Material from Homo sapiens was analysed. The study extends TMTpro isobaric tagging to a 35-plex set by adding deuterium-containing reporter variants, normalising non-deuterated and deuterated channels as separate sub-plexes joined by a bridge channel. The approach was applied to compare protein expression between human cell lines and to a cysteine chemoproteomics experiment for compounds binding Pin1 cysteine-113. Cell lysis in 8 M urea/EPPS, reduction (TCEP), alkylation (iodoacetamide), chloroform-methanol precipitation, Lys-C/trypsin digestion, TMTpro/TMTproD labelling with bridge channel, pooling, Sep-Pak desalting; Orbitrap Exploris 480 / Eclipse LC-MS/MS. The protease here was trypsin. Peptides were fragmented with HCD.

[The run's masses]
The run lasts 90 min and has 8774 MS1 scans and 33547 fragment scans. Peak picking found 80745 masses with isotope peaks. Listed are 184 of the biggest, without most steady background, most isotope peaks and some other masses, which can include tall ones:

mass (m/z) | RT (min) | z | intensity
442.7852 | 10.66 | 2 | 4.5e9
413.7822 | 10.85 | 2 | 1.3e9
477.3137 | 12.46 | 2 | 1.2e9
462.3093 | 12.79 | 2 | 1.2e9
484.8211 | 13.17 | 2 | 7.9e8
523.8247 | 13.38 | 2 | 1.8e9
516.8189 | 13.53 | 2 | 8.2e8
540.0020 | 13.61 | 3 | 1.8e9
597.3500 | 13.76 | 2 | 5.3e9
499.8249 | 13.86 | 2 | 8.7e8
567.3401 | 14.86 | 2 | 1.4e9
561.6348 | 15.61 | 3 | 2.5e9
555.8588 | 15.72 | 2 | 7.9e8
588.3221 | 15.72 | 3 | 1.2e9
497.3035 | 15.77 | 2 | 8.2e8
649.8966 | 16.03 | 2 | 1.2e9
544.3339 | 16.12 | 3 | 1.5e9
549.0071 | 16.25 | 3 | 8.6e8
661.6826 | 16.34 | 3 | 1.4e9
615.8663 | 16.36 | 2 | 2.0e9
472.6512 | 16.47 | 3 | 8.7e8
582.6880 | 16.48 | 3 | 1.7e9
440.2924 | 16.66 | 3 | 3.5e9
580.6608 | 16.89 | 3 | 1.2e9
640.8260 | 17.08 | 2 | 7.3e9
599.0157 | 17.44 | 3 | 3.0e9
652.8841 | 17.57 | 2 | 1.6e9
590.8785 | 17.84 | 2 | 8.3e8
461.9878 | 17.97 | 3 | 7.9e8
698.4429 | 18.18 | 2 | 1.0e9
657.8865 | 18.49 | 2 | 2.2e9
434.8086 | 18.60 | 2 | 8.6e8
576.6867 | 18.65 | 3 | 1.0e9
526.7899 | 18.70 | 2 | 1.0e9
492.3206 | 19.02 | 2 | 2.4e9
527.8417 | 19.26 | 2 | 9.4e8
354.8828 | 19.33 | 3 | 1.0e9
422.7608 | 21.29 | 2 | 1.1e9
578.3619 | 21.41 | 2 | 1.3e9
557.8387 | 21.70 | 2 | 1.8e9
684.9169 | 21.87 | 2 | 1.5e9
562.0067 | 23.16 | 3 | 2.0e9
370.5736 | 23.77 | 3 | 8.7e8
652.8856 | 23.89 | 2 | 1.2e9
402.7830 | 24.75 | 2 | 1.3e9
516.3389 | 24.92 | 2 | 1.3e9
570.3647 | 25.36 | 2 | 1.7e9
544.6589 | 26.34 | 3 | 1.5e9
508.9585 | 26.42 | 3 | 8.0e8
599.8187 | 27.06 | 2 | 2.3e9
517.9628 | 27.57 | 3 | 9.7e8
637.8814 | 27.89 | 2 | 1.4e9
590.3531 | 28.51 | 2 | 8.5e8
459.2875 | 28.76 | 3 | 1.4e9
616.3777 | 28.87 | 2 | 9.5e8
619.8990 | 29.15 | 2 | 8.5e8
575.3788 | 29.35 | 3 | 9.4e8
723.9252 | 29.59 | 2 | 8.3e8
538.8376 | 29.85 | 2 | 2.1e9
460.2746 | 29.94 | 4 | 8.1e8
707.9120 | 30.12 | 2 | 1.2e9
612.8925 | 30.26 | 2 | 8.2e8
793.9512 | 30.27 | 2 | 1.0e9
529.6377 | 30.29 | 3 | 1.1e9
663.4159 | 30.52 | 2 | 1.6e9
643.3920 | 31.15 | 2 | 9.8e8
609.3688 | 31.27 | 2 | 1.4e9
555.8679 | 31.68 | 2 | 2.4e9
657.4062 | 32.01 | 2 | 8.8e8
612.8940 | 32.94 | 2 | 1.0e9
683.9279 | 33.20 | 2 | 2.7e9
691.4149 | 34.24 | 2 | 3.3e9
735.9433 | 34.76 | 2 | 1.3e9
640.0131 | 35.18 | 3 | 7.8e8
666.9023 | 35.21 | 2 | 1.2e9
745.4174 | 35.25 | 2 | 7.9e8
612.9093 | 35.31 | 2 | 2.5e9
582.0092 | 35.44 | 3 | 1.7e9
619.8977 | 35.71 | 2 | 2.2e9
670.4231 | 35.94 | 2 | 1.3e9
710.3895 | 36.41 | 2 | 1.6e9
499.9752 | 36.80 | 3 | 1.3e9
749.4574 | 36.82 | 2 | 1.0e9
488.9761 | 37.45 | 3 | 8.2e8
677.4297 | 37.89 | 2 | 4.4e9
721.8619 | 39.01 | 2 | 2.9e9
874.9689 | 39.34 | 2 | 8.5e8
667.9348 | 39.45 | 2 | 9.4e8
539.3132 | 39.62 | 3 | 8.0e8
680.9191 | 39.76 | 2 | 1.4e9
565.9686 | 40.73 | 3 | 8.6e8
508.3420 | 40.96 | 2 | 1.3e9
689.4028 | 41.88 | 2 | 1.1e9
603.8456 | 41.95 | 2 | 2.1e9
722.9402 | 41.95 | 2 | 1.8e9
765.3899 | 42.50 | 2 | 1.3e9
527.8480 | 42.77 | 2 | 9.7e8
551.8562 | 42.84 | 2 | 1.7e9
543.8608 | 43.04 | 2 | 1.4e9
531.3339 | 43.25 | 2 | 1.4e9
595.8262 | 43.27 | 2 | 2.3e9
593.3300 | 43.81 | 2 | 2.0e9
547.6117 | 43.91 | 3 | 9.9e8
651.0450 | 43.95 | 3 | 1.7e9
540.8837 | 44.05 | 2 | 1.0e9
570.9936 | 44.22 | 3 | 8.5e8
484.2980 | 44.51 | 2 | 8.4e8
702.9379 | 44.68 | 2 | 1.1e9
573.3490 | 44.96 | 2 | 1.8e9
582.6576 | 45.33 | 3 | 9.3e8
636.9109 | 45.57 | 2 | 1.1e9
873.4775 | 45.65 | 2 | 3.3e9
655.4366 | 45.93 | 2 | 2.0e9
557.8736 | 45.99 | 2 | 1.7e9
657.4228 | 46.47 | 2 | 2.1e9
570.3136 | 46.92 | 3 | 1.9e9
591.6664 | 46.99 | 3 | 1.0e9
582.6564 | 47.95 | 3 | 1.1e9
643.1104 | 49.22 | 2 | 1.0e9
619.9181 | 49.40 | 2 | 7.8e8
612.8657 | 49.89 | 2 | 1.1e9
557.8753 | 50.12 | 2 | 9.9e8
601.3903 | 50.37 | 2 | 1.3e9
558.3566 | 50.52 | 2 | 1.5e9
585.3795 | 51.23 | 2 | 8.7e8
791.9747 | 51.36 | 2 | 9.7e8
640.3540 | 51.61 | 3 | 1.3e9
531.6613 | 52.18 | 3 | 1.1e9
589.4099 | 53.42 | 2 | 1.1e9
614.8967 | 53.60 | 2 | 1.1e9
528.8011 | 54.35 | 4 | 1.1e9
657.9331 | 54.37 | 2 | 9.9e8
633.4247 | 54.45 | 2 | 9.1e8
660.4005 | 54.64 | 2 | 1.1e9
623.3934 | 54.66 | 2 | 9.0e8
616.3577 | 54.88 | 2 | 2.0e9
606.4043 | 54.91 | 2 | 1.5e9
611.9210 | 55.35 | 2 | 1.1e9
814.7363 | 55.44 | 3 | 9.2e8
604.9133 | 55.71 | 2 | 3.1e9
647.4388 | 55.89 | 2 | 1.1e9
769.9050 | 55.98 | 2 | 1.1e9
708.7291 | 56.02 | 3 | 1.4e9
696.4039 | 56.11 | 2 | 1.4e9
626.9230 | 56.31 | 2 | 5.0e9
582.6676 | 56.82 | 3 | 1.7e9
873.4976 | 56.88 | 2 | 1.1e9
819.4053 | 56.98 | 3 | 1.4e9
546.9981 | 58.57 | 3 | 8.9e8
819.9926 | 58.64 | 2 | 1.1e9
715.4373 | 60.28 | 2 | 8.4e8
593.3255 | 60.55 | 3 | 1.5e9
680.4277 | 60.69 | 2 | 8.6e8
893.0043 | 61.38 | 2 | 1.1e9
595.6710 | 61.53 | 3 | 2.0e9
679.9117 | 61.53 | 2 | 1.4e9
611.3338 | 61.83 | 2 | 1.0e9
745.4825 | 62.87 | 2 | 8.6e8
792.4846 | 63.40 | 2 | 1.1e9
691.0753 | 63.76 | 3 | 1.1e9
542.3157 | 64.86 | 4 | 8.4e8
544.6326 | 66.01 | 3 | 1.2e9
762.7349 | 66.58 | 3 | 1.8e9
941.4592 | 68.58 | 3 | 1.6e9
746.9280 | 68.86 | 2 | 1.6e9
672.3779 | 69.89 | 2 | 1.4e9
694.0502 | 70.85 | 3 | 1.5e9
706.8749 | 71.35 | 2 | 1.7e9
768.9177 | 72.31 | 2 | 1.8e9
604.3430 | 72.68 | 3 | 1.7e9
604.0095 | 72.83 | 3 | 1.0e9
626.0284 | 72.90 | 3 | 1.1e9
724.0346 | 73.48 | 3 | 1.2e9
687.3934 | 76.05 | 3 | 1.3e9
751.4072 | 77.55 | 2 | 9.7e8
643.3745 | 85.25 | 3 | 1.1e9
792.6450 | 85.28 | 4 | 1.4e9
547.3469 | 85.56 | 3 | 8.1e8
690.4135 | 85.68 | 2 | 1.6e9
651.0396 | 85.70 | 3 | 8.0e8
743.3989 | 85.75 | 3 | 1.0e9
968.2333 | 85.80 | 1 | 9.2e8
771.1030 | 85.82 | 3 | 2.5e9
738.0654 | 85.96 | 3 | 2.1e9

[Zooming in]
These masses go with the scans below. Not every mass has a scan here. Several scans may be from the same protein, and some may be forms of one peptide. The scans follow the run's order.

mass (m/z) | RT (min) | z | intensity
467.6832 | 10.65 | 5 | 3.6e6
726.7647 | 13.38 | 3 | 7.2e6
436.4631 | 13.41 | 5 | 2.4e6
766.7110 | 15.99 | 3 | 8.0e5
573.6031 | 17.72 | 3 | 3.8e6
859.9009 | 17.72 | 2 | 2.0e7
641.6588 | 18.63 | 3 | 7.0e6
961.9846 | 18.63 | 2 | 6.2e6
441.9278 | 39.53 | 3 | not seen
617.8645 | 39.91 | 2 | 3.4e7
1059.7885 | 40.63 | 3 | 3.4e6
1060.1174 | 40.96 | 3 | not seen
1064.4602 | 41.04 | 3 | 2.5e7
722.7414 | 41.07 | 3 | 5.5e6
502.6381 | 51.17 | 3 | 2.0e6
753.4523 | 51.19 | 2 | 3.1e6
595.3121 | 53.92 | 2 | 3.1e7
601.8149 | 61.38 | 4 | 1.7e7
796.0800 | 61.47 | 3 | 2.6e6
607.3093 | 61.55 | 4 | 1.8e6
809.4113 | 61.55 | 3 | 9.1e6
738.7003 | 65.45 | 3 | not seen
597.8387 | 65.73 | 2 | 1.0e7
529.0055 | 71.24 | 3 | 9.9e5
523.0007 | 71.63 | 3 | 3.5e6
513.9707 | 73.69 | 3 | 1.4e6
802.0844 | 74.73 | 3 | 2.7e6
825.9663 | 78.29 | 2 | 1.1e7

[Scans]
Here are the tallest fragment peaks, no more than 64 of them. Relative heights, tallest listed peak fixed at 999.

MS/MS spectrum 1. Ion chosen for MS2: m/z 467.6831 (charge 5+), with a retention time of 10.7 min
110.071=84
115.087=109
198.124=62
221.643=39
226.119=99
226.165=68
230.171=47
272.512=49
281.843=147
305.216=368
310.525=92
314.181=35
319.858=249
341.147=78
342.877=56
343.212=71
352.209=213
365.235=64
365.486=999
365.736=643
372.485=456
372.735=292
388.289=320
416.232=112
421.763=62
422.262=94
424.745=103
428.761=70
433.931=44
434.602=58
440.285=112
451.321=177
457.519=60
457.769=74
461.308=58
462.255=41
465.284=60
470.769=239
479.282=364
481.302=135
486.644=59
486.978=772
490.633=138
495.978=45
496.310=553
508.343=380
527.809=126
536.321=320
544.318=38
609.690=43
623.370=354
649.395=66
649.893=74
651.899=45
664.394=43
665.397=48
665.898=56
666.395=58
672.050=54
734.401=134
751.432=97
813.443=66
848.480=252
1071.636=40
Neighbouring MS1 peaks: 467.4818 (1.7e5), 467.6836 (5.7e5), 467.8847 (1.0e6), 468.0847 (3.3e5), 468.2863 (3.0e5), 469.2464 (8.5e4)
Putative IDs: {"[+304.2071]-RRPENPK[+304.2071]PQDGK[+304.2071]": "high, 99%"}
Peaks accounted for: y1++ = 226.165, b4+++ = 281.843, tag ion = 305.216, b5+++ = 319.858, PEN internal = 341.147, b6+++ = 352.209, y5-NH3++ = 416.232, b4++ = 422.262, y5++ = 424.745, y1 = 451.321, b5-NH3++ = 470.769, b5++ = 479.282, b7+++ = 496.310, y2 = 508.343, b6++ = 527.809, b10+++ = 609.690, y3 = 623.370, y4-NH3 = 734.401, y4 = 751.432, y5 = 848.480

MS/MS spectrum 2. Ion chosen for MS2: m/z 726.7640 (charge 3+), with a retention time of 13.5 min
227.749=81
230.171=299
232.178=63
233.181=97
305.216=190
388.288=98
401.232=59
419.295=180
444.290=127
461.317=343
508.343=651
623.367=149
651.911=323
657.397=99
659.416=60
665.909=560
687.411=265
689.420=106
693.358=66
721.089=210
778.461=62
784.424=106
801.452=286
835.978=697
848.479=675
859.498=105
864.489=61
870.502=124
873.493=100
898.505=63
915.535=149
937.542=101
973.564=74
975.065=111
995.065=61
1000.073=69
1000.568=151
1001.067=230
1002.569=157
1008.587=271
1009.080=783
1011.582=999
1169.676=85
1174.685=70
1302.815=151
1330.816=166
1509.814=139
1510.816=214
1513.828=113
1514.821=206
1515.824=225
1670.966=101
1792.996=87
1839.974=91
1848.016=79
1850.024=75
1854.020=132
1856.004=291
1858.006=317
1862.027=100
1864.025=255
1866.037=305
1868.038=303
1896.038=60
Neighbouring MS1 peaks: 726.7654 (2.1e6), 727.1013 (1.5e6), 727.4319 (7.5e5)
Compared with scan 1, this peptide measures about 156.11 Da lighter. The peaks in common include scan 1's y2, y3 and y5. Moved by the same mass, divided by the ion's charge: that scan's b5++ to 401.232 (b4++ here).
Putative IDs: {"[+304.2071]-RPENPK[+304.2071]PQDGK[+304.2071]": "high, 99%"}
Peaks accounted for: tag ion = 305.216, b4++ = 401.232, b1 = 461.317, y2 = 508.343, y3 = 623.367, b6-NH3++ = 657.397, a3 = 659.416, b6++ = 665.909, b3 = 687.411, y7++ = 689.420, parent-NH3+++ = 721.089, b8++ = 778.461, b4-NH3 = 784.424, b4 = 801.452, b9++ = 835.978, y5 = 848.479, y10++ = 859.498, b10++ = 864.489, PENPK[+304.2071] internal = 870.502, b5 = 898.505, a6 = 1302.815, b6 = 1330.816, b9 = 1670.966

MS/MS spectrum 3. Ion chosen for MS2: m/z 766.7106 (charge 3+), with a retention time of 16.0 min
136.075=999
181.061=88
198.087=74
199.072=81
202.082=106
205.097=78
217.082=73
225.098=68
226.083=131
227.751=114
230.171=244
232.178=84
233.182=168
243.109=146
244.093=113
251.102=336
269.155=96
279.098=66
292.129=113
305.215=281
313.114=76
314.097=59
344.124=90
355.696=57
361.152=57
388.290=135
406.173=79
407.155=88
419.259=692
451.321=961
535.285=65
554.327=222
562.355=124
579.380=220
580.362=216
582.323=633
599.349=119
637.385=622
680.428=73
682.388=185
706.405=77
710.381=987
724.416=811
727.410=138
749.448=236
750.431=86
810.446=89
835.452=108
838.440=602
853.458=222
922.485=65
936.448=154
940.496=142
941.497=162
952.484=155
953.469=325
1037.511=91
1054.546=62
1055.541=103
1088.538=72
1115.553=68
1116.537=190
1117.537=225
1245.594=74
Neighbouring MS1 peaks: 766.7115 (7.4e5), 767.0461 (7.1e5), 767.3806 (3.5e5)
Putative IDs: {"[+304.2071]-NYQQN[+0.9840]YQNSESGEK[+304.2071]": "fairly high, 85%", "[+304.2071]-NYQQNYQ[+0.9840]NSESGEK[+304.2071]": "very low, 5%"}
The fragments leave the site open.
Fragments explained for the first candidate: Y immonium = 136.075, SE-H2O internal = 199.072, NS internal = 202.082, SE internal = 217.082, QN internal = 243.109, QN[+0.9840] internal = 244.093, N[+0.9840]Y-CO internal = 251.102, N[+0.9840]Y internal = 279.098, YQ internal = 292.129, tag ion = 305.215, YQN internal = 406.173, QN[+0.9840]Y internal = 407.155, b1 = 419.259, y1 = 451.321, a2 = 554.327, y2-H2O = 562.355, y2 = 580.362, b2 = 582.323, y3 = 637.385, a3 = 682.388, y4-H2O = 706.405, b3 = 710.381, y4 = 724.416, a4 = 810.446, y5-H2O = 835.452, b4 = 838.440, y5 = 853.458, y6-H2O = 922.485, b5-NH3 = 936.448, y6 = 940.496, y6 isotope = 941.497, b5 = 953.469, y7-NH3 = 1037.511, y7 = 1054.546, a6 = 1088.538, b6 = 1116.537, b6 isotope = 1117.537

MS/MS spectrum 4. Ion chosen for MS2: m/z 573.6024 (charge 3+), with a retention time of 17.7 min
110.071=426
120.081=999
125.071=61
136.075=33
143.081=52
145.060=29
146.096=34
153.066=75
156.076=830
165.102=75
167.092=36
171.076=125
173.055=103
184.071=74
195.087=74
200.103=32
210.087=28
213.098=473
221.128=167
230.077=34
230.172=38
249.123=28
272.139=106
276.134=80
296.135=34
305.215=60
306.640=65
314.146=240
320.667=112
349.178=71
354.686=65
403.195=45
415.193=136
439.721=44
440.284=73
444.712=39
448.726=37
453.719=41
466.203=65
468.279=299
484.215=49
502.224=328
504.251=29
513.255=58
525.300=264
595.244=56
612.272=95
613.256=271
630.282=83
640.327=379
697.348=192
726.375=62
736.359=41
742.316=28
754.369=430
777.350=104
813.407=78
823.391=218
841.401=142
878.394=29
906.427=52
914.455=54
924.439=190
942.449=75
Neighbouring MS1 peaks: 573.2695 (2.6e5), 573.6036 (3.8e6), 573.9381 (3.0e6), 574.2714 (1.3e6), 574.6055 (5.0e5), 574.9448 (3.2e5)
Putative IDs: {"[+304.2071]-YGDGGSTFQSTTGH": "high, 99%"}
Peaks accounted for: H immonium = 110.071, F immonium = 120.081, Y immonium = 136.075, GS internal = 145.060, y1 = 156.076, GD internal = 173.055, y2-H2O = 195.087, y2 = 213.098, TF-CO internal = 221.128, GDG internal = 230.077, TF internal = 249.123, FQ internal = 276.134, y3-H2O = 296.135, tag ion = 305.215, y6-H2O++ = 306.640, y3 = 314.146, y4 = 415.193, a1 = 440.284, b1 = 468.279, y5-H2O = 484.215, y5 = 502.224, b2 = 525.300, y6-H2O = 612.272, y6-NH3 = 613.256, y6 = 630.282, b3 = 640.327, b4 = 697.348, a5 = 726.375, b5-H2O = 736.359, b5 = 754.369, y7 = 777.350, a6 = 813.407, b6-H2O = 823.391, b6 = 841.401, y8 = 878.394, a7 = 914.455, b7-H2O = 924.439, b7 = 942.449

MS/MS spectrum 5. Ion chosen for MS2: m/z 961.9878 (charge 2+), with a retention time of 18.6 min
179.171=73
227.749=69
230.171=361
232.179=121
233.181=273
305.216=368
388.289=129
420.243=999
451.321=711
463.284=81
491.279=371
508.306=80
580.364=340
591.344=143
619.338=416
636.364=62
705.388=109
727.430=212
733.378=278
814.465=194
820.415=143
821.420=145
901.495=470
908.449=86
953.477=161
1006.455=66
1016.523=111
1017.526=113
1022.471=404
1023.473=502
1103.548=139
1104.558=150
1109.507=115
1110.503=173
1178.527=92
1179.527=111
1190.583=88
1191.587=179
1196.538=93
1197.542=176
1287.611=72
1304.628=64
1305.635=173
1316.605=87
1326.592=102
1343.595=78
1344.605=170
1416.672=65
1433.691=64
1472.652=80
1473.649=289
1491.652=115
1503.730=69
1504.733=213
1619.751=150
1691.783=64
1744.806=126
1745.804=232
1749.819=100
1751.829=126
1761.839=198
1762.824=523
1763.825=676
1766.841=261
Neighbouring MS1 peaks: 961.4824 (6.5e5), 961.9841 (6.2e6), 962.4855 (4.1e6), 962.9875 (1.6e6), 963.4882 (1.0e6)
Putative IDs: {"[+304.2071]-DAQNSSDSSFEK[+304.2071]": "high, 99%"}
Peaks accounted for: tag ion = 305.216, b1 = 420.243, y1 = 451.321, a2 = 463.284, b2 = 491.279, y2 = 580.364, a3 = 591.344, b3 = 619.338, a4 = 705.388, y3 = 727.430, b4 = 733.378, y4 = 814.465, b5 = 820.415, b5 isotope = 821.420, y5 = 901.495, parent-NH3++ = 953.477, y6 = 1016.523, y6 isotope = 1017.526, b7 = 1022.471, b7 isotope = 1023.473, y7 = 1103.548, y7 isotope = 1104.558, b8 = 1109.507, b9-H2O = 1178.527, b9-H2O isotope = 1179.527, y8 = 1190.583, b9 = 1196.538, y9-NH3 = 1287.611, y9 = 1304.628, b10-NH3 = 1326.592, b10 = 1343.595, b11 = 1472.652, y11 = 1503.730

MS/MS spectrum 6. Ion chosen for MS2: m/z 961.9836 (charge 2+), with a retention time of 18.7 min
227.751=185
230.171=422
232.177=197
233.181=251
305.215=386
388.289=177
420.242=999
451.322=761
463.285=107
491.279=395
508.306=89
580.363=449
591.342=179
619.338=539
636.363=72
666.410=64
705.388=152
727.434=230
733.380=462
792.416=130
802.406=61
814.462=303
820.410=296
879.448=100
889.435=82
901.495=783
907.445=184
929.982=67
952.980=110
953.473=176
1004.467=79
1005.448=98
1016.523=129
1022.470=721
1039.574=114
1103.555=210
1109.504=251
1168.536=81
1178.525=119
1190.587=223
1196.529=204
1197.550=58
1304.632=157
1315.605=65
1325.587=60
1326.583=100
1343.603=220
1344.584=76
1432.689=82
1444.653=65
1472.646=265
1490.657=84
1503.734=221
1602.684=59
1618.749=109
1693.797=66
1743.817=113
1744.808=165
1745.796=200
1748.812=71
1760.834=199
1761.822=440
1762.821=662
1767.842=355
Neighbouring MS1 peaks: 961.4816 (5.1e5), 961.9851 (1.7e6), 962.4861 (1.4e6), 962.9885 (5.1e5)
Same precursor as scan 5 and at about the same time. Recurring here: that scan's y3, y4, y5, y6, y7, y8, y9 and y11.
Putative IDs: {"[+304.2071]-DAQNSSDSSFEK[+304.2071]": "high, 99%"}
Peaks accounted for: tag ion = 305.215, b1 = 420.242, y1 = 451.322, a2 = 463.285, b2 = 491.279, y2 = 580.363, a3 = 591.342, b3 = 619.338, a4 = 705.388, y3 = 727.434, b4 = 733.380, a5 = 792.416, b5-H2O = 802.406, y4 = 814.462, b5 = 820.410, a6 = 879.448, b6-H2O = 889.435, y5 = 901.495, b6 = 907.445, parent-H2O++ = 952.980, parent-NH3++ = 953.473, b7-H2O = 1004.467, b7-NH3 = 1005.448, y6 = 1016.523, b7 = 1022.470, y7 = 1103.555, b8 = 1109.504, a9 = 1168.536, b9-H2O = 1178.525, y8 = 1190.587, b9 = 1196.529, y9 = 1304.632, a10 = 1315.605, b10-H2O = 1325.587, b10-NH3 = 1326.583, b10 = 1343.603, y10 = 1432.689, a11 = 1444.653, b11 = 1472.646, y11 = 1503.734

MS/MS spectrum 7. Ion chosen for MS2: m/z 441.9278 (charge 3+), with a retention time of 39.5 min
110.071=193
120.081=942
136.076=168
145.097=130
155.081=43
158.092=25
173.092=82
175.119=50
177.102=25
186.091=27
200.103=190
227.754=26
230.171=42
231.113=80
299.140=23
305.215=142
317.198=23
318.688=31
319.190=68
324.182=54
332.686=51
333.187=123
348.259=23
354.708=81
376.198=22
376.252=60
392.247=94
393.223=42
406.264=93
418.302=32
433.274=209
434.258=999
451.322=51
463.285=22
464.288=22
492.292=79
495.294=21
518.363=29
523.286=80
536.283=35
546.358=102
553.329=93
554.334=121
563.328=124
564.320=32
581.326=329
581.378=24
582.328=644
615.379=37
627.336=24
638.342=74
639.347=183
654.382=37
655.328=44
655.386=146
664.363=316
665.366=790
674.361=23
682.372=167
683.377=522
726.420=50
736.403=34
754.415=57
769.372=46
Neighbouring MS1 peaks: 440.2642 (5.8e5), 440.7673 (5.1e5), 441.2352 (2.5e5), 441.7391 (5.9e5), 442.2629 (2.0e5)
Putative IDs: {"[+304.2071]-AGISQAVFAR": "high, 99%"}
Peaks accounted for: F immonium = 120.081, y1-NH3 = 158.092, y1 = 175.119, tag ion = 305.215, a1 = 348.259, y3-NH3 = 376.198, b1 = 376.252, y3 = 393.223, b2 = 433.274, y4 = 492.292, a3 = 518.363, b3 = 546.358, y5 = 563.328, b4-H2O = 615.379, y6-NH3 = 674.361

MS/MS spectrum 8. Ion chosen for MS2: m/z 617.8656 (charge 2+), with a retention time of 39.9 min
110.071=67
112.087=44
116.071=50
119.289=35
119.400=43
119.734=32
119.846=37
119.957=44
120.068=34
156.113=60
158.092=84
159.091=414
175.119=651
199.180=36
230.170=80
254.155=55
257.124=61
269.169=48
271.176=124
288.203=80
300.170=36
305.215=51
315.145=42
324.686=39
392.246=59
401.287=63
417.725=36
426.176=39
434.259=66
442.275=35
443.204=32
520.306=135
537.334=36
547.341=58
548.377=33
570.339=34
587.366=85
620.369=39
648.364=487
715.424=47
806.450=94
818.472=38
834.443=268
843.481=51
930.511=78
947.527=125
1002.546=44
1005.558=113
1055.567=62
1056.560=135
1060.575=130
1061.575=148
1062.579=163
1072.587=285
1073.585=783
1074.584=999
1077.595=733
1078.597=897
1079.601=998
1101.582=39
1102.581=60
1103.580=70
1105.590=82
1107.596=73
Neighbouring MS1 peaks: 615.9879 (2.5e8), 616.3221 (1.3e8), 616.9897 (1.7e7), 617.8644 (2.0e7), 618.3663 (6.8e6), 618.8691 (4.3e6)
Putative IDs: {"[+304.2071]-SQQWLLR": "high, 99%"}
Peaks accounted for: R-NH3 immonium = 112.087, y1-NH3 = 158.092, W immonium = 159.091, y1 = 175.119, y2-NH3 = 271.176, y2 = 288.203, tag ion = 305.215, b1 = 392.246, y3 = 401.287, QQW internal = 443.204, b2 = 520.306, y4-NH3 = 570.339, y4 = 587.366, a3 = 620.369, b3 = 648.364, y5 = 715.424, a4 = 806.450, b4 = 834.443, y6 = 843.481, b5 = 947.527

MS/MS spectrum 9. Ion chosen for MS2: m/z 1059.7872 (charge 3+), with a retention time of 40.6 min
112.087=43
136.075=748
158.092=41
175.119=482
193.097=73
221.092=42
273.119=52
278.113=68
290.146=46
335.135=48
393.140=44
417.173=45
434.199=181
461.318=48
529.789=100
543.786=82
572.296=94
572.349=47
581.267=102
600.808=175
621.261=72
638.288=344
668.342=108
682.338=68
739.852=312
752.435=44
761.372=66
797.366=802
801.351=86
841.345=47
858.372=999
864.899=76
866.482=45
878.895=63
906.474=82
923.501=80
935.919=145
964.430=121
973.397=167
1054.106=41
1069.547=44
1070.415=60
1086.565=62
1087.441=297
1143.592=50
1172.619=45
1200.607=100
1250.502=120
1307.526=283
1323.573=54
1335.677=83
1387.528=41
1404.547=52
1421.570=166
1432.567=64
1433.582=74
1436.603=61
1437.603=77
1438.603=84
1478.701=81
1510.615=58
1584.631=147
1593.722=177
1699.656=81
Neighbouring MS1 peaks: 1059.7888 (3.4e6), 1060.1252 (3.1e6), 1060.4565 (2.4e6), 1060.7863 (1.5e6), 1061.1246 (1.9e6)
Putative IDs: {"[+304.2071]-RGAYGGGYGGYDDYNGYNDGYGFGSDR": "high, 99%"}
Peaks accounted for: R-NH3 immonium = 112.087, Y immonium = 136.075, y1-NH3 = 158.092, y1 = 175.119, YG-CO internal = 193.097, YG internal = 221.092, y2-NH3 = 273.119, YN internal = 278.113, y2 = 290.146, YNG internal = 335.135, DYN internal = 393.140, y4-NH3 = 417.173, y4 = 434.199, b1 = 461.318, b8++ = 543.786, b9++ = 572.296, b3-NH3 = 572.349, y5 = 581.267, b10++ = 600.808, y6-NH3 = 621.261, y6 = 638.288, b11++ = 682.338, b12++ = 739.852, b4 = 752.435, b13++ = 797.366, y7 = 801.351, y8-NH3 = 841.345, y8 = 858.372, b6 = 866.482, b14++ = 878.895, b7-NH3 = 906.474, b7 = 923.501, b15++ = 935.919, b16++ = 964.430, y9 = 973.397, parent-NH3+++ = 1054.106, b8-NH3 = 1069.547, y10-NH3 = 1070.415, b8 = 1086.565, y10 = 1087.441, b9 = 1143.592, a10 = 1172.619, b10 = 1200.607, y11 = 1250.502, y12 = 1307.526, y13-NH3 = 1404.547, y13 = 1421.570, b12 = 1478.701, y14 = 1584.631, b13 = 1593.722, y15 = 1699.656

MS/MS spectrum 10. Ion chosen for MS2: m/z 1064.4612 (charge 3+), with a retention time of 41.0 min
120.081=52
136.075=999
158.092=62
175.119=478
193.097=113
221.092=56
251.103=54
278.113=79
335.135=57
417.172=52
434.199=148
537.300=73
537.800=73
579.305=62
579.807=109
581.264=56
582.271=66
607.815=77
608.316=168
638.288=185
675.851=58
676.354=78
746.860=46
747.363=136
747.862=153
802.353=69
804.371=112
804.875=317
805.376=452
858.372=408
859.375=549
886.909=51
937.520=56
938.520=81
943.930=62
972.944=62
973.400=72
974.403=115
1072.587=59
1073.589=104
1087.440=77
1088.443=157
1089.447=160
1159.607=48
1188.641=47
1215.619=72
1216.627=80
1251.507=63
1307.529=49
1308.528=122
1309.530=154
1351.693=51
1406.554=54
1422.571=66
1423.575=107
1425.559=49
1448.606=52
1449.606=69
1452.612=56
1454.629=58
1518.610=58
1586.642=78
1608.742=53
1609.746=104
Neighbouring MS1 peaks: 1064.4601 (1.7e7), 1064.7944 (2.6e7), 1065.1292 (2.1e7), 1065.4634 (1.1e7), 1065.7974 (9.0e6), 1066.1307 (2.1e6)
Against scan 9, the neutral mass is about 14.02 Da heavier. Shared peaks include that scan's y1, y4, y5, y6, y8, y9, y10 and y12. Moved by the same mass, divided by the ion's charge: scan 9's b7 to 937.520, b9++ to 579.305, b10++ to 607.815, b12++ to 746.860, b13++ to 804.371.
Putative IDs: {"[+304.2071]-R[+14.0157]GAYGGGYGGYDDYNGYNDGYGFGSDR": "medium, 80%"}
Peaks accounted for: F immonium = 120.081, Y immonium = 136.075, y1-NH3 = 158.092, y1 = 175.119, YGG internal = 278.113, YNG internal = 335.135, y4-NH3 = 417.172, y4 = 434.199, b9++ = 579.305, y5 = 581.264, b10++ = 607.815, y6 = 638.288, b12++ = 746.860, b13++ = 804.371, y8 = 858.372, b7 = 937.520, y9 = 973.400, y10 = 1087.440, y12 = 1307.529

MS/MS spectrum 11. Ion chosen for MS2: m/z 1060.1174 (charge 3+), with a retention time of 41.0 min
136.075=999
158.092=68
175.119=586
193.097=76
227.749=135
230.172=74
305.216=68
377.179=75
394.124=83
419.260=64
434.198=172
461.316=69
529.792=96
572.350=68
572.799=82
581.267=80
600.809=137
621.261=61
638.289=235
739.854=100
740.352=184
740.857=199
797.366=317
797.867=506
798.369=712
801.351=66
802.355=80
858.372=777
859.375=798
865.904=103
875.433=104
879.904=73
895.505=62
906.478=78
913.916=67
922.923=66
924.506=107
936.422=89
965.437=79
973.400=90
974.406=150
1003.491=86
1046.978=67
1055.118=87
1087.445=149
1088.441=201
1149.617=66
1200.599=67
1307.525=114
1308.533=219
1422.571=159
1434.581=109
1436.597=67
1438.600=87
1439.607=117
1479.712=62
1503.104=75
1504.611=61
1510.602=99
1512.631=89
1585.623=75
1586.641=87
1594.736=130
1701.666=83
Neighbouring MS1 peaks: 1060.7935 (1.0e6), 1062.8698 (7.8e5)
Against scan 9, this peptide measures about 0.99 Da heavier. The peaks in common include that scan's y4, y5, y6, y7, y8, y9, y10 and y12. Moved by the same mass, divided by the ion's charge: scan 9's b15++ to 936.422, y13 to 1422.571, y14 to 1585.623.
Putative IDs: {"[+304.2071]-RGAYGGGYGGYDDYN[+0.9840]GYNDGYGFGSDR": "fairly high, 95%"}
Peaks accounted for: Y immonium = 136.075, y1-NH3 = 158.092, y1 = 175.119, tag ion = 305.216, y3 = 377.179, YDD internal = 394.124, y4 = 434.198, b1 = 461.316, b3-NH3 = 572.350, y5 = 581.267, b10++ = 600.809, y6-NH3 = 621.261, y6 = 638.289, b12++ = 739.854, b13++ = 797.366, b13++ isotope = 797.867, b13++ 2nd isotope = 798.369, y7 = 801.351, y8 = 858.372, y8 isotope = 859.375, b7-NH3 = 906.478, b15++ = 936.422, y9 = 973.400, y10 = 1087.445, y10 isotope = 1088.441, b10 = 1200.599, y12 = 1307.525, y13 = 1422.571, b25-NH3++ = 1436.597, y14 = 1585.623

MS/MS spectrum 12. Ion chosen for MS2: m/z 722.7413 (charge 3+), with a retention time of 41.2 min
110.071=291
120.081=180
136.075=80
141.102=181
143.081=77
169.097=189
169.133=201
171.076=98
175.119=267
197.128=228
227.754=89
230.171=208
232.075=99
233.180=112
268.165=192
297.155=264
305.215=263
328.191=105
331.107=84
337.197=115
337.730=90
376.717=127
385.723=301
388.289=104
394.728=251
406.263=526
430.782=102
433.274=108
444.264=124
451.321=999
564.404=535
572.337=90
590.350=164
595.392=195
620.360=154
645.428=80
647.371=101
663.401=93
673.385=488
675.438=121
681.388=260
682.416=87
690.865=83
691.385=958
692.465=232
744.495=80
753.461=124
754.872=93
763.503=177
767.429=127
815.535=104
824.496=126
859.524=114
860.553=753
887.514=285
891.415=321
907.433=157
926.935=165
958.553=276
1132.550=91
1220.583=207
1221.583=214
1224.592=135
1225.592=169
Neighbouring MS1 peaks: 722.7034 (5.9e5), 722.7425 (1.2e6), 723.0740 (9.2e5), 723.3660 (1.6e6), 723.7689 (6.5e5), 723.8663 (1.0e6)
Putative IDs: {"[+304.2071]-TPSTPVAC[+57.0215]STPAQLK[+304.2071]": "high, 99%"}
Peaks accounted for: PA-CO internal = 141.102, PA internal = 169.097, PV-CO internal = 169.133, PV internal = 197.128, AC[+57.0215] internal = 232.075, PVA internal = 268.165, PAQ internal = 297.155, tag ion = 305.215, b1 = 406.263, y5++ = 430.782, y1 = 451.321, y2 = 564.404, b3-H2O = 572.337, b3 = 590.350, a4 = 663.401, b4-H2O = 673.385, y3-NH3 = 675.438, b4 = 691.385, y3 = 692.465, y4 = 763.503, a6 = 859.524, y5 = 860.553, b6 = 887.514, b7 = 958.553

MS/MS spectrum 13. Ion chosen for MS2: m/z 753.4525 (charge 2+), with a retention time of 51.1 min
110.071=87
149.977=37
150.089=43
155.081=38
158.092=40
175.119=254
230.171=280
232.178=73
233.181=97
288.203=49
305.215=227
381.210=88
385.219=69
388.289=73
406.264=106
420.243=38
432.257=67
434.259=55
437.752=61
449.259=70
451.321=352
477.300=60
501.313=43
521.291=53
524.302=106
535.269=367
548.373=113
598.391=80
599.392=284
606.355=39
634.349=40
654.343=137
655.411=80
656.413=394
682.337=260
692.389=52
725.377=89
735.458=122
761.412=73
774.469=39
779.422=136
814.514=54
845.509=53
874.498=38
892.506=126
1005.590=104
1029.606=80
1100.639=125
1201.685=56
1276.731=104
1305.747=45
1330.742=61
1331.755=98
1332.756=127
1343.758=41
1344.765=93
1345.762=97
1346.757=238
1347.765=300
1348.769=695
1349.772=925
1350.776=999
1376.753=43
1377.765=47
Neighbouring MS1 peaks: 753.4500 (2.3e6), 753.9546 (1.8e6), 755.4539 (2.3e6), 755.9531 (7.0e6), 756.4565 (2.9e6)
Putative IDs: {"[+304.2071]-TASQSLLVNLR": "high, 99%"}
Peaks accounted for: y1-NH3 = 158.092, y1 = 175.119, y2 = 288.203, tag ion = 305.215, y3-NH3 = 385.219, b1 = 406.264, b2 = 477.300, y4 = 501.313, b4 = 692.389, b5-H2O = 761.412, b5 = 779.422, y7 = 814.514, b6-H2O = 874.498, b6 = 892.506, b7 = 1005.590, y9 = 1029.606, y10 = 1100.639, b9-NH3 = 1201.685

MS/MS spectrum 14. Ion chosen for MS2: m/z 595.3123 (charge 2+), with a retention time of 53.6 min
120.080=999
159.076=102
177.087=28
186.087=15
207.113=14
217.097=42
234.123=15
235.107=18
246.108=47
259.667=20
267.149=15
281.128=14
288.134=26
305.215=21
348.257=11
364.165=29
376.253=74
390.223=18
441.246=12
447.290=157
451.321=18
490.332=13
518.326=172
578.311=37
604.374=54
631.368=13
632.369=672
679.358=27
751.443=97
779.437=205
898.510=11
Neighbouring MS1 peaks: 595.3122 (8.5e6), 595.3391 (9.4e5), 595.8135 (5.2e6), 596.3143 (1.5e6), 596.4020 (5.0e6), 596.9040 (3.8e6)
Putative IDs: {"[+304.2071]-AAANFFSAS": "high, 99%"}
Peaks accounted for: F immonium = 120.080, y2-H2O = 159.076, y2 = 177.087, AN internal = 186.087, FS-CO internal = 207.113, FS-H2O internal = 217.097, FS internal = 235.107, y3-H2O = 246.108, tag ion = 305.215, a1 = 348.257, b1 = 376.253, b2 = 447.290, a3 = 490.332, b3 = 518.326, a4 = 604.374, b4 = 632.369, a5 = 751.443, b5 = 779.437

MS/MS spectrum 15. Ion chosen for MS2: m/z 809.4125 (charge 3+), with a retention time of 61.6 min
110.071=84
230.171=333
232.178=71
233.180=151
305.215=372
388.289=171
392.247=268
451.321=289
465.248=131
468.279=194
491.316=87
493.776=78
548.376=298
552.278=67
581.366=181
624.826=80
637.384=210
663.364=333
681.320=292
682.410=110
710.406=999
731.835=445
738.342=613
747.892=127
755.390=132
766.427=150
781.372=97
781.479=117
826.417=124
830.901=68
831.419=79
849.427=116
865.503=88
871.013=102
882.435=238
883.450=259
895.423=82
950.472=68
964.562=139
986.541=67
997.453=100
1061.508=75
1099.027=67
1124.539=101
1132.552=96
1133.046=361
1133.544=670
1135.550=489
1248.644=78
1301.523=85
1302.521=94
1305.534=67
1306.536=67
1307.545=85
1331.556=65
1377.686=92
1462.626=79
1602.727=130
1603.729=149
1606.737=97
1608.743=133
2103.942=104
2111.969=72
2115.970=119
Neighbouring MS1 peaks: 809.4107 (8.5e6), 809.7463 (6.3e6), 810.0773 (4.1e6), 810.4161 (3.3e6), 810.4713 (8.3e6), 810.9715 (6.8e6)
Putative IDs: {"[+304.2071]-SVGDGETVEFDVVEGEK[+304.2071] and a sodium ion in place of a proton (+21.982 Da), position not fixed by the fragments": "fairly high, 90%"}
Peaks accounted for: tag ion = 305.215, b1 = 392.247, y1 = 451.321, b2 = 491.316, y8++ = 624.826, y3 = 637.384, b4 = 663.364, y4 = 766.427, b6-H2O = 831.419, b6 = 849.427, y5 = 865.503, y13++ = 882.435, b7 = 950.472, y6 = 964.562, y8 = 1248.644, y9 = 1377.686

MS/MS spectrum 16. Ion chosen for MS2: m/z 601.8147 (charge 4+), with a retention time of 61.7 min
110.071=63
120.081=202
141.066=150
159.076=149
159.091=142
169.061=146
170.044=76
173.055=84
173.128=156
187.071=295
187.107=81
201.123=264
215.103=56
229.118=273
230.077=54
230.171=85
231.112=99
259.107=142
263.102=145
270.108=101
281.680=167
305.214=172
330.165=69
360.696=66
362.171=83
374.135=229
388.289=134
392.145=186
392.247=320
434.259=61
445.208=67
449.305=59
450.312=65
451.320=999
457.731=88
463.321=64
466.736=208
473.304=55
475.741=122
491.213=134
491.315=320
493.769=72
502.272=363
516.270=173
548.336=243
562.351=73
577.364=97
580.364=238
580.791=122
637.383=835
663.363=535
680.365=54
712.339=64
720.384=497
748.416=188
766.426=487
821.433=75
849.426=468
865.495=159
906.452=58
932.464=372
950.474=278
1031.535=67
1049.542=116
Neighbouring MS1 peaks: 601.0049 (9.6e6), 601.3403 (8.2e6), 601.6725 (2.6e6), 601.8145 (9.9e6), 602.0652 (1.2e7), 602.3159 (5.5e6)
Compared with scan 15, this peptide measures about 21.99 Da lighter. Shared peaks include scan 15's b2, b4, b6, b7, y1, y3, y4 and y5.
Putative IDs: {"[+304.2071]-SVGDGETVEFDVVEGEK[+304.2071]": "high, 99%"}
Peaks accounted for: F immonium = 120.081, GE-CO internal = 159.076, GE-H2O internal = 169.061, GD internal = 173.055, TV-CO internal = 173.128, GE internal = 187.071, DV-CO internal = 187.107, TV internal = 201.123, DV internal = 215.103, VE internal = 229.118, GDG internal = 230.077, FD internal = 263.102, y2-H2O++ = 281.680, tag ion = 305.214, ETV internal = 330.165, FDV internal = 362.171, EFD-H2O internal = 374.135, EFD internal = 392.145, b1 = 392.247, y1 = 451.320, a2 = 463.321, b2-H2O = 473.304, VEFD internal = 491.213, b2 = 491.315, b3 = 548.336, y2-H2O = 562.351, y2 = 580.364, y3 = 637.383, b4 = 663.363, b5 = 720.384, y4-H2O = 748.416, y4 = 766.426, a6 = 821.433, b6 = 849.426, y5 = 865.495, b7-H2O = 932.464, b7 = 950.474, b8-H2O = 1031.535, b8 = 1049.542

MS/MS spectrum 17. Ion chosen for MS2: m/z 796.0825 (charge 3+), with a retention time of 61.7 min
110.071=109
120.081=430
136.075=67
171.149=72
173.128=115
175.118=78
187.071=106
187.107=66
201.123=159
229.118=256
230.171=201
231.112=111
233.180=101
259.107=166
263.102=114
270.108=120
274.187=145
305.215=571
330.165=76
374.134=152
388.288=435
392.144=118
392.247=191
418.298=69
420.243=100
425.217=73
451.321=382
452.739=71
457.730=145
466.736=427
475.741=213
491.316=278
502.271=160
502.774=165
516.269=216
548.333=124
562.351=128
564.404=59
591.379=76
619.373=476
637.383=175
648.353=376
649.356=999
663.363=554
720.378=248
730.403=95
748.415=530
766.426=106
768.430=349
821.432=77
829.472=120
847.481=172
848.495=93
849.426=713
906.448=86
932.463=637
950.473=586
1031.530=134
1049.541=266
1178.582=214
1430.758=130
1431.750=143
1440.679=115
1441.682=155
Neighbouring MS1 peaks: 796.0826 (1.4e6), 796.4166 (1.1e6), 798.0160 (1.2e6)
Putative IDs: not identified

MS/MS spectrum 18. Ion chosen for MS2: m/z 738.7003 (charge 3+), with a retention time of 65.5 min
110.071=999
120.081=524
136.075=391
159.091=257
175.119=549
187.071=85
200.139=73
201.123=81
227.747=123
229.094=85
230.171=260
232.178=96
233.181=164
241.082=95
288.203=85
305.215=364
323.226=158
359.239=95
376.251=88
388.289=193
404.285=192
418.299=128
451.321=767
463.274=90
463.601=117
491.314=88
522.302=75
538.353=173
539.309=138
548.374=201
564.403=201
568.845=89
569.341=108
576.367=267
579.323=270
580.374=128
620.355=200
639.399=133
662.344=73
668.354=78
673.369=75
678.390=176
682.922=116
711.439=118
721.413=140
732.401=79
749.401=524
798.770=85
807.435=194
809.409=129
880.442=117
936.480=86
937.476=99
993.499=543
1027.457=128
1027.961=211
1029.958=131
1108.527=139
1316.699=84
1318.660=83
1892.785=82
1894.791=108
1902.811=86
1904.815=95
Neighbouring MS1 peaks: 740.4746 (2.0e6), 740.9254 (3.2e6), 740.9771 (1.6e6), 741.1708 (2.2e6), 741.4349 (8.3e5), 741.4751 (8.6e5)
Putative IDs: {"[+304.2071]-VSEEMGGNLGEEVGYAIR": "fairly high, 90%"}
Peaks accounted for: Y immonium = 136.075, y1 = 175.119, GGN internal = 229.094, y2 = 288.203, tag ion = 305.215, y3 = 359.239, b1 = 404.285, b2 = 491.314, y4 = 522.302, y5 = 579.323, b3 = 620.355, y6 = 678.390, b4 = 749.401, y7 = 807.435, b5 = 880.442, y8 = 936.480, y8 isotope = 937.476, y9 = 993.499, b8 = 1108.527

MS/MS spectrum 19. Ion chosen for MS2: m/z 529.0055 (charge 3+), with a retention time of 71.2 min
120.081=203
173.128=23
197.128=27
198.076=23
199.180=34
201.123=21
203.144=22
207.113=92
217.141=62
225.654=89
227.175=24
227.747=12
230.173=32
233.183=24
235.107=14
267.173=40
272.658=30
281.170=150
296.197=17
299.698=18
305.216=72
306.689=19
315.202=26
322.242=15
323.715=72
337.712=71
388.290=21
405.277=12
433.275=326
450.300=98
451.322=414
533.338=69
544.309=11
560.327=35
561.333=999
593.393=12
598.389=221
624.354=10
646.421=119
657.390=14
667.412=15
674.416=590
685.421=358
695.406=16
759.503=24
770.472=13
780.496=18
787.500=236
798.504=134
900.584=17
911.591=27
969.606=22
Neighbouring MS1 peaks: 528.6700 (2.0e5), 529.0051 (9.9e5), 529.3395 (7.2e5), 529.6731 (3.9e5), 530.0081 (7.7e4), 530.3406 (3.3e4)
Putative IDs: {"[+304.2071]-QQILLSFK[+304.2071]": "high, 99%"}
Peaks accounted for: F immonium = 120.081, LS-CO internal = 173.128, IL-CO internal = 199.180, LS internal = 201.123, SF-CO internal = 207.113, IL internal = 227.175, SF internal = 235.107, y2++ = 299.698, tag ion = 305.216, a1 = 405.277, b1 = 433.275, y1 = 451.322, a2 = 533.338, b2-NH3 = 544.309, b2 = 561.333, y2 = 598.389, a3 = 646.421, b3-NH3 = 657.390, y3-H2O = 667.412, b3 = 674.416, y3 = 685.421, a4 = 759.503, b4-NH3 = 770.472, y4-H2O = 780.496, b4 = 787.500, y4 = 798.504, b5 = 900.584, y5 = 911.591, b6-H2O = 969.606

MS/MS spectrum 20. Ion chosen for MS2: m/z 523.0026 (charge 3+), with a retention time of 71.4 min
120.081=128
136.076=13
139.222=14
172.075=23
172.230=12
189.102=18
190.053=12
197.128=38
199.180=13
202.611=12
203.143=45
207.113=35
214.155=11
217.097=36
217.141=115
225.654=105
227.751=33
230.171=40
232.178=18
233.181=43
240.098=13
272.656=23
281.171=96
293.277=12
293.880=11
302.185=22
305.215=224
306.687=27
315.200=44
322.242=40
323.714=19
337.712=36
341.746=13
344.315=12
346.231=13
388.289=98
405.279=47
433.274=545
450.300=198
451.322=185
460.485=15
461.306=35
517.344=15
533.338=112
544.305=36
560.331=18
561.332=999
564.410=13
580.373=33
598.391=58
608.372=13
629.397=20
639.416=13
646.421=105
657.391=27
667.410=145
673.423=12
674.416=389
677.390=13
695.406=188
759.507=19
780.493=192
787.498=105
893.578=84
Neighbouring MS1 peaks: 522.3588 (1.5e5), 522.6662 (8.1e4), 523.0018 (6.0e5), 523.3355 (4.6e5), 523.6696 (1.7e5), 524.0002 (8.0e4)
Relative to scan 19, the neutral mass is about 18.01 Da lighter. Shared peaks include that scan's b1, b2, b3, b4, y1 and y2. Moved by the same mass: scan 19's y3 to 667.410, y4 to 780.493, y5 to 893.578.
Putative IDs: {"[+304.2071]-QQILLS[-18.0106]FK[+304.2071]": "fairly high, 90%"}
Peaks accounted for: F immonium = 120.081, S[-18.0106]F-CO internal = 189.102, S[-18.0106]F internal = 217.097, tag ion = 305.215, a1 = 405.279, b1 = 433.274, y1 = 451.322, a2 = 533.338, b2-NH3 = 544.305, b2 = 561.332, y2 = 598.391, a3 = 646.421, b3-NH3 = 657.391, y3 = 667.410, b3 = 674.416, a4 = 759.507, y4 = 780.493, b4 = 787.498, y5 = 893.578

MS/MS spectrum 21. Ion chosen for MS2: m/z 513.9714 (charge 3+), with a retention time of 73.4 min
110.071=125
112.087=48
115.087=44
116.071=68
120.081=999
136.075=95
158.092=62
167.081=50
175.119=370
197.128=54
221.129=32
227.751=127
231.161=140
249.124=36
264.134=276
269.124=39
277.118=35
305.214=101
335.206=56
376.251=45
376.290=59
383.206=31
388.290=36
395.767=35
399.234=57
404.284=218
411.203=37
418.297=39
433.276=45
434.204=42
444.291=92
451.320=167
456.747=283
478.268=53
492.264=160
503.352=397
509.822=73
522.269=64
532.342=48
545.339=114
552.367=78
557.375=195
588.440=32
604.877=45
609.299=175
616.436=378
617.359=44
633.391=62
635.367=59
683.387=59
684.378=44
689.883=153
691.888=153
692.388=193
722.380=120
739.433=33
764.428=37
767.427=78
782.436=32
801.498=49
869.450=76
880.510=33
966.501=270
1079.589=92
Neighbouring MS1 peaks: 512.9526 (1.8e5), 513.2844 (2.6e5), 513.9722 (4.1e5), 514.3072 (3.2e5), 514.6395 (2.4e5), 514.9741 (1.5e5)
Putative IDs: {"[+304.2071]-RLPFLSAFER": "high, 99%"}
Peaks accounted for: R-NH3 immonium = 112.087, F immonium = 120.081, y1-NH3 = 158.092, y1 = 175.119, b1++ = 231.161, tag ion = 305.214, y3-NH3 = 434.204, b6++ = 509.822, y4 = 522.269, b7++ = 545.339, b2-NH3 = 557.375, y5 = 609.299, y6 = 722.380, b4-NH3 = 801.498, y7 = 869.450, y8 = 966.501, y9 = 1079.589

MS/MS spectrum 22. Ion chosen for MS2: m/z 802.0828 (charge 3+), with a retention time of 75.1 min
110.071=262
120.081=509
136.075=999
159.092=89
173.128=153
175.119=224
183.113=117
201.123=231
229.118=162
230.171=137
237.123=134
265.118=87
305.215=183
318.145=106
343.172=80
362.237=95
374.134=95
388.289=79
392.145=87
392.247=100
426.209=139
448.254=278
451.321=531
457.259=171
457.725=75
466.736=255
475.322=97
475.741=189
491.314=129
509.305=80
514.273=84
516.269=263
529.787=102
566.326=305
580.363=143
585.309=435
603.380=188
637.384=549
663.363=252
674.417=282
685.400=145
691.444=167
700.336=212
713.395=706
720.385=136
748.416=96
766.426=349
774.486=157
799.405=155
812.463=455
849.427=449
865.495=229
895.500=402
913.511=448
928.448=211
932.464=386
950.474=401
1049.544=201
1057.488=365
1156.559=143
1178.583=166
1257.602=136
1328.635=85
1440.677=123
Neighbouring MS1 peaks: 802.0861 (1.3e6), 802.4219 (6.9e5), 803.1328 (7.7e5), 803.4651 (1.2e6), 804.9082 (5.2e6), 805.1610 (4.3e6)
Same neutral mass as scan 16, in a different charge state, but 13 min later. Recurring here: scan 16's b6, b7, b8, y1, y2, y3, y4 and y5.
Putative IDs: {"[+304.2071]-SVGDGETVEFDVVEGEK[+304.2071]": "high, 99%"}
Peaks accounted for: F immonium = 120.081, tag ion = 305.215, EFD-H2O internal = 374.134, EFD internal = 392.145, b1 = 392.247, y1 = 451.321, b2 = 491.314, y2 = 580.363, y3 = 637.384, b4 = 663.363, b5 = 720.385, y4-H2O = 748.416, y4 = 766.426, b6 = 849.427, y5 = 865.495, b7-H2O = 932.464, b7 = 950.474, b8 = 1049.544, b9 = 1178.583, b11 = 1440.677

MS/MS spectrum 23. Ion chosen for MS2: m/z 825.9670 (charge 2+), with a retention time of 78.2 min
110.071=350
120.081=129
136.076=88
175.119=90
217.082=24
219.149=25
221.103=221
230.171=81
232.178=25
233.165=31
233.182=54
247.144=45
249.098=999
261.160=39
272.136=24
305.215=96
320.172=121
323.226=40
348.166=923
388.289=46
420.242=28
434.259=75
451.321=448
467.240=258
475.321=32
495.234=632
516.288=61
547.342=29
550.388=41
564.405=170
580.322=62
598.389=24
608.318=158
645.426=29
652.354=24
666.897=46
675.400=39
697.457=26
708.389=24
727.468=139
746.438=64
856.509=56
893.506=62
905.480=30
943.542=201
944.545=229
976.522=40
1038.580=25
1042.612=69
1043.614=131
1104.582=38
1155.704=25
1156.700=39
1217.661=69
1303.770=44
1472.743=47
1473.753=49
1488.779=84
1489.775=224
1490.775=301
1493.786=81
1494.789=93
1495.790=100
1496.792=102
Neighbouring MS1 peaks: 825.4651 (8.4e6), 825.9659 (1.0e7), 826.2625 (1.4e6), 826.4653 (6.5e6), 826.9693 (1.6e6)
Putative IDs: {"[+304.2071]-ELQAFLEQVNR": "fairly high, 90%"}
Peaks accounted for: F immonium = 120.081, y1 = 175.119, y2-NH3 = 272.136, tag ion = 305.215, b1 = 434.259, y4 = 516.288, b2 = 547.342, b3 = 675.400, b4 = 746.438, b5 = 893.506, y7 = 905.480, y8 = 976.522, y9 = 1104.582, y10 = 1217.661

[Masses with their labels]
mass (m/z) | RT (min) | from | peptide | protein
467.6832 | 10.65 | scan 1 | [+304.2071]-RRPENPK[+304.2071]PQDGK[+304.2071] | YBX1
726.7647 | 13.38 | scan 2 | [+304.2071]-RPENPK[+304.2071]PQDGK[+304.2071] | YBX1
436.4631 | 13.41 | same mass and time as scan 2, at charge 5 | [+304.2071]-RPENPK[+304.2071]PQDGK[+304.2071] | YBX1
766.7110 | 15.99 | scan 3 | [+304.2071]-NYQQN[+0.9840]YQNSESGEK[+304.2071] (site uncertain) | YBX1
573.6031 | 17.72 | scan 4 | [+304.2071]-YGDGGSTFQSTTGH | HNRNPH1
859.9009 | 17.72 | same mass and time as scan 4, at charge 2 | [+304.2071]-YGDGGSTFQSTTGH | HNRNPH1
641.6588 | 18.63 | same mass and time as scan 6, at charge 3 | [+304.2071]-DAQNSSDSSFEK[+304.2071] | ATAD2
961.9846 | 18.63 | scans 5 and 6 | [+304.2071]-DAQNSSDSSFEK[+304.2071] | ATAD2
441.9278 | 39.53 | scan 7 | [+304.2071]-AGISQAVFAR | SATB1
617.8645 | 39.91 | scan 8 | [+304.2071]-SQQWLLR | GALNT1 (or a close relative)
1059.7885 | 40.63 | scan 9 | [+304.2071]-RGAYGGGYGGYDDYNGYNDGYGFGSDR | HNRNPH1
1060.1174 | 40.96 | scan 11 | [+304.2071]-RGAYGGGYGGYDDYN[+0.9840]GYNDGYGFGSDR | HNRNPH1
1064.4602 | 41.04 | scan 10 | [+304.2071]-R[+14.0157]GAYGGGYGGYDDYNGYNDGYGFGSDR (uncertain) | HNRNPH1, if the peptide is right
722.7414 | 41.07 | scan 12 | [+304.2071]-TPSTPVAC[+57.0215]STPAQLK[+304.2071] | ATAD2
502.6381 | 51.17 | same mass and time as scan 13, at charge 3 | [+304.2071]-TASQSLLVNLR | SATB1 (or a close relative)
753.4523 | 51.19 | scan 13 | [+304.2071]-TASQSLLVNLR | SATB1 (or a close relative)
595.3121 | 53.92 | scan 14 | [+304.2071]-AAANFFSAS | TF of Bos taurus, a contaminant
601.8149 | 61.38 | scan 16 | [+304.2071]-SVGDGETVEFDVVEGEK[+304.2071] | YBX1 (or a close relative)
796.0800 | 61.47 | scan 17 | unassigned | -
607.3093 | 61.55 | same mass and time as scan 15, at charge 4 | [+304.2071]-SVGDGETVEFDVVEGEK[+304.2071] and a sodium ion in place of a proton (+21.982 Da), position not fixed by the fragments | YBX1 (or a close relative)
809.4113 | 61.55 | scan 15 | [+304.2071]-SVGDGETVEFDVVEGEK[+304.2071] and a sodium ion in place of a proton (+21.982 Da), position not fixed by the fragments | YBX1 (or a close relative)
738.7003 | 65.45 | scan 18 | [+304.2071]-VSEEMGGNLGEEVGYAIR | DHX38
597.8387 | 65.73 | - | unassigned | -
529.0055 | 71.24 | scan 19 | [+304.2071]-QQILLSFK[+304.2071] | ANXA11
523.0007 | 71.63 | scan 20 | [+304.2071]-QQILLS[-18.0106]FK[+304.2071] | ANXA11
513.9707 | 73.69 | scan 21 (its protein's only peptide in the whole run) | [+304.2071]-RLPFLSAFER | ZBED1 (rests on one peptide)
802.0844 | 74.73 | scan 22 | [+304.2071]-SVGDGETVEFDVVEGEK[+304.2071] | YBX1 (or a close relative)
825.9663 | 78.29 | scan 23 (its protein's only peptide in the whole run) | [+304.2071]-ELQAFLEQVNR | MTCL1 (rests on one peptide)

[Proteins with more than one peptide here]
- Scans 1, 2, 3, 15, 16 and 22: 4 peptides of Y-box-binding protein 1 (YBX1, P67809). These scans cover residues 102-118, 157-170 and 290-301 of its 324 residues. 1 of the peptides could also come from a close relative.
- Scans 4, 9 and 11: 2 peptides of Heterogeneous nuclear ribonucleoprotein H (HNRNPH1, P31943). These scans cover residues 233-259 and 276-289 of its 449 residues. Scan 10 may belong here too.
- Scans 5, 6 and 12: 2 peptides of ATPase family AAA domain-containing protein 2 (ATAD2, Q6PL18). These scans cover residues 80-91 and 1149-1163 of its 1390 residues.
- Scans 7 and 13: 2 peptides of DNA-binding protein SATB1 (SATB1, Q01826). These scans cover residues 386-395 and 417-427 of its 763 residues. 1 of the peptides could also come from a close relative.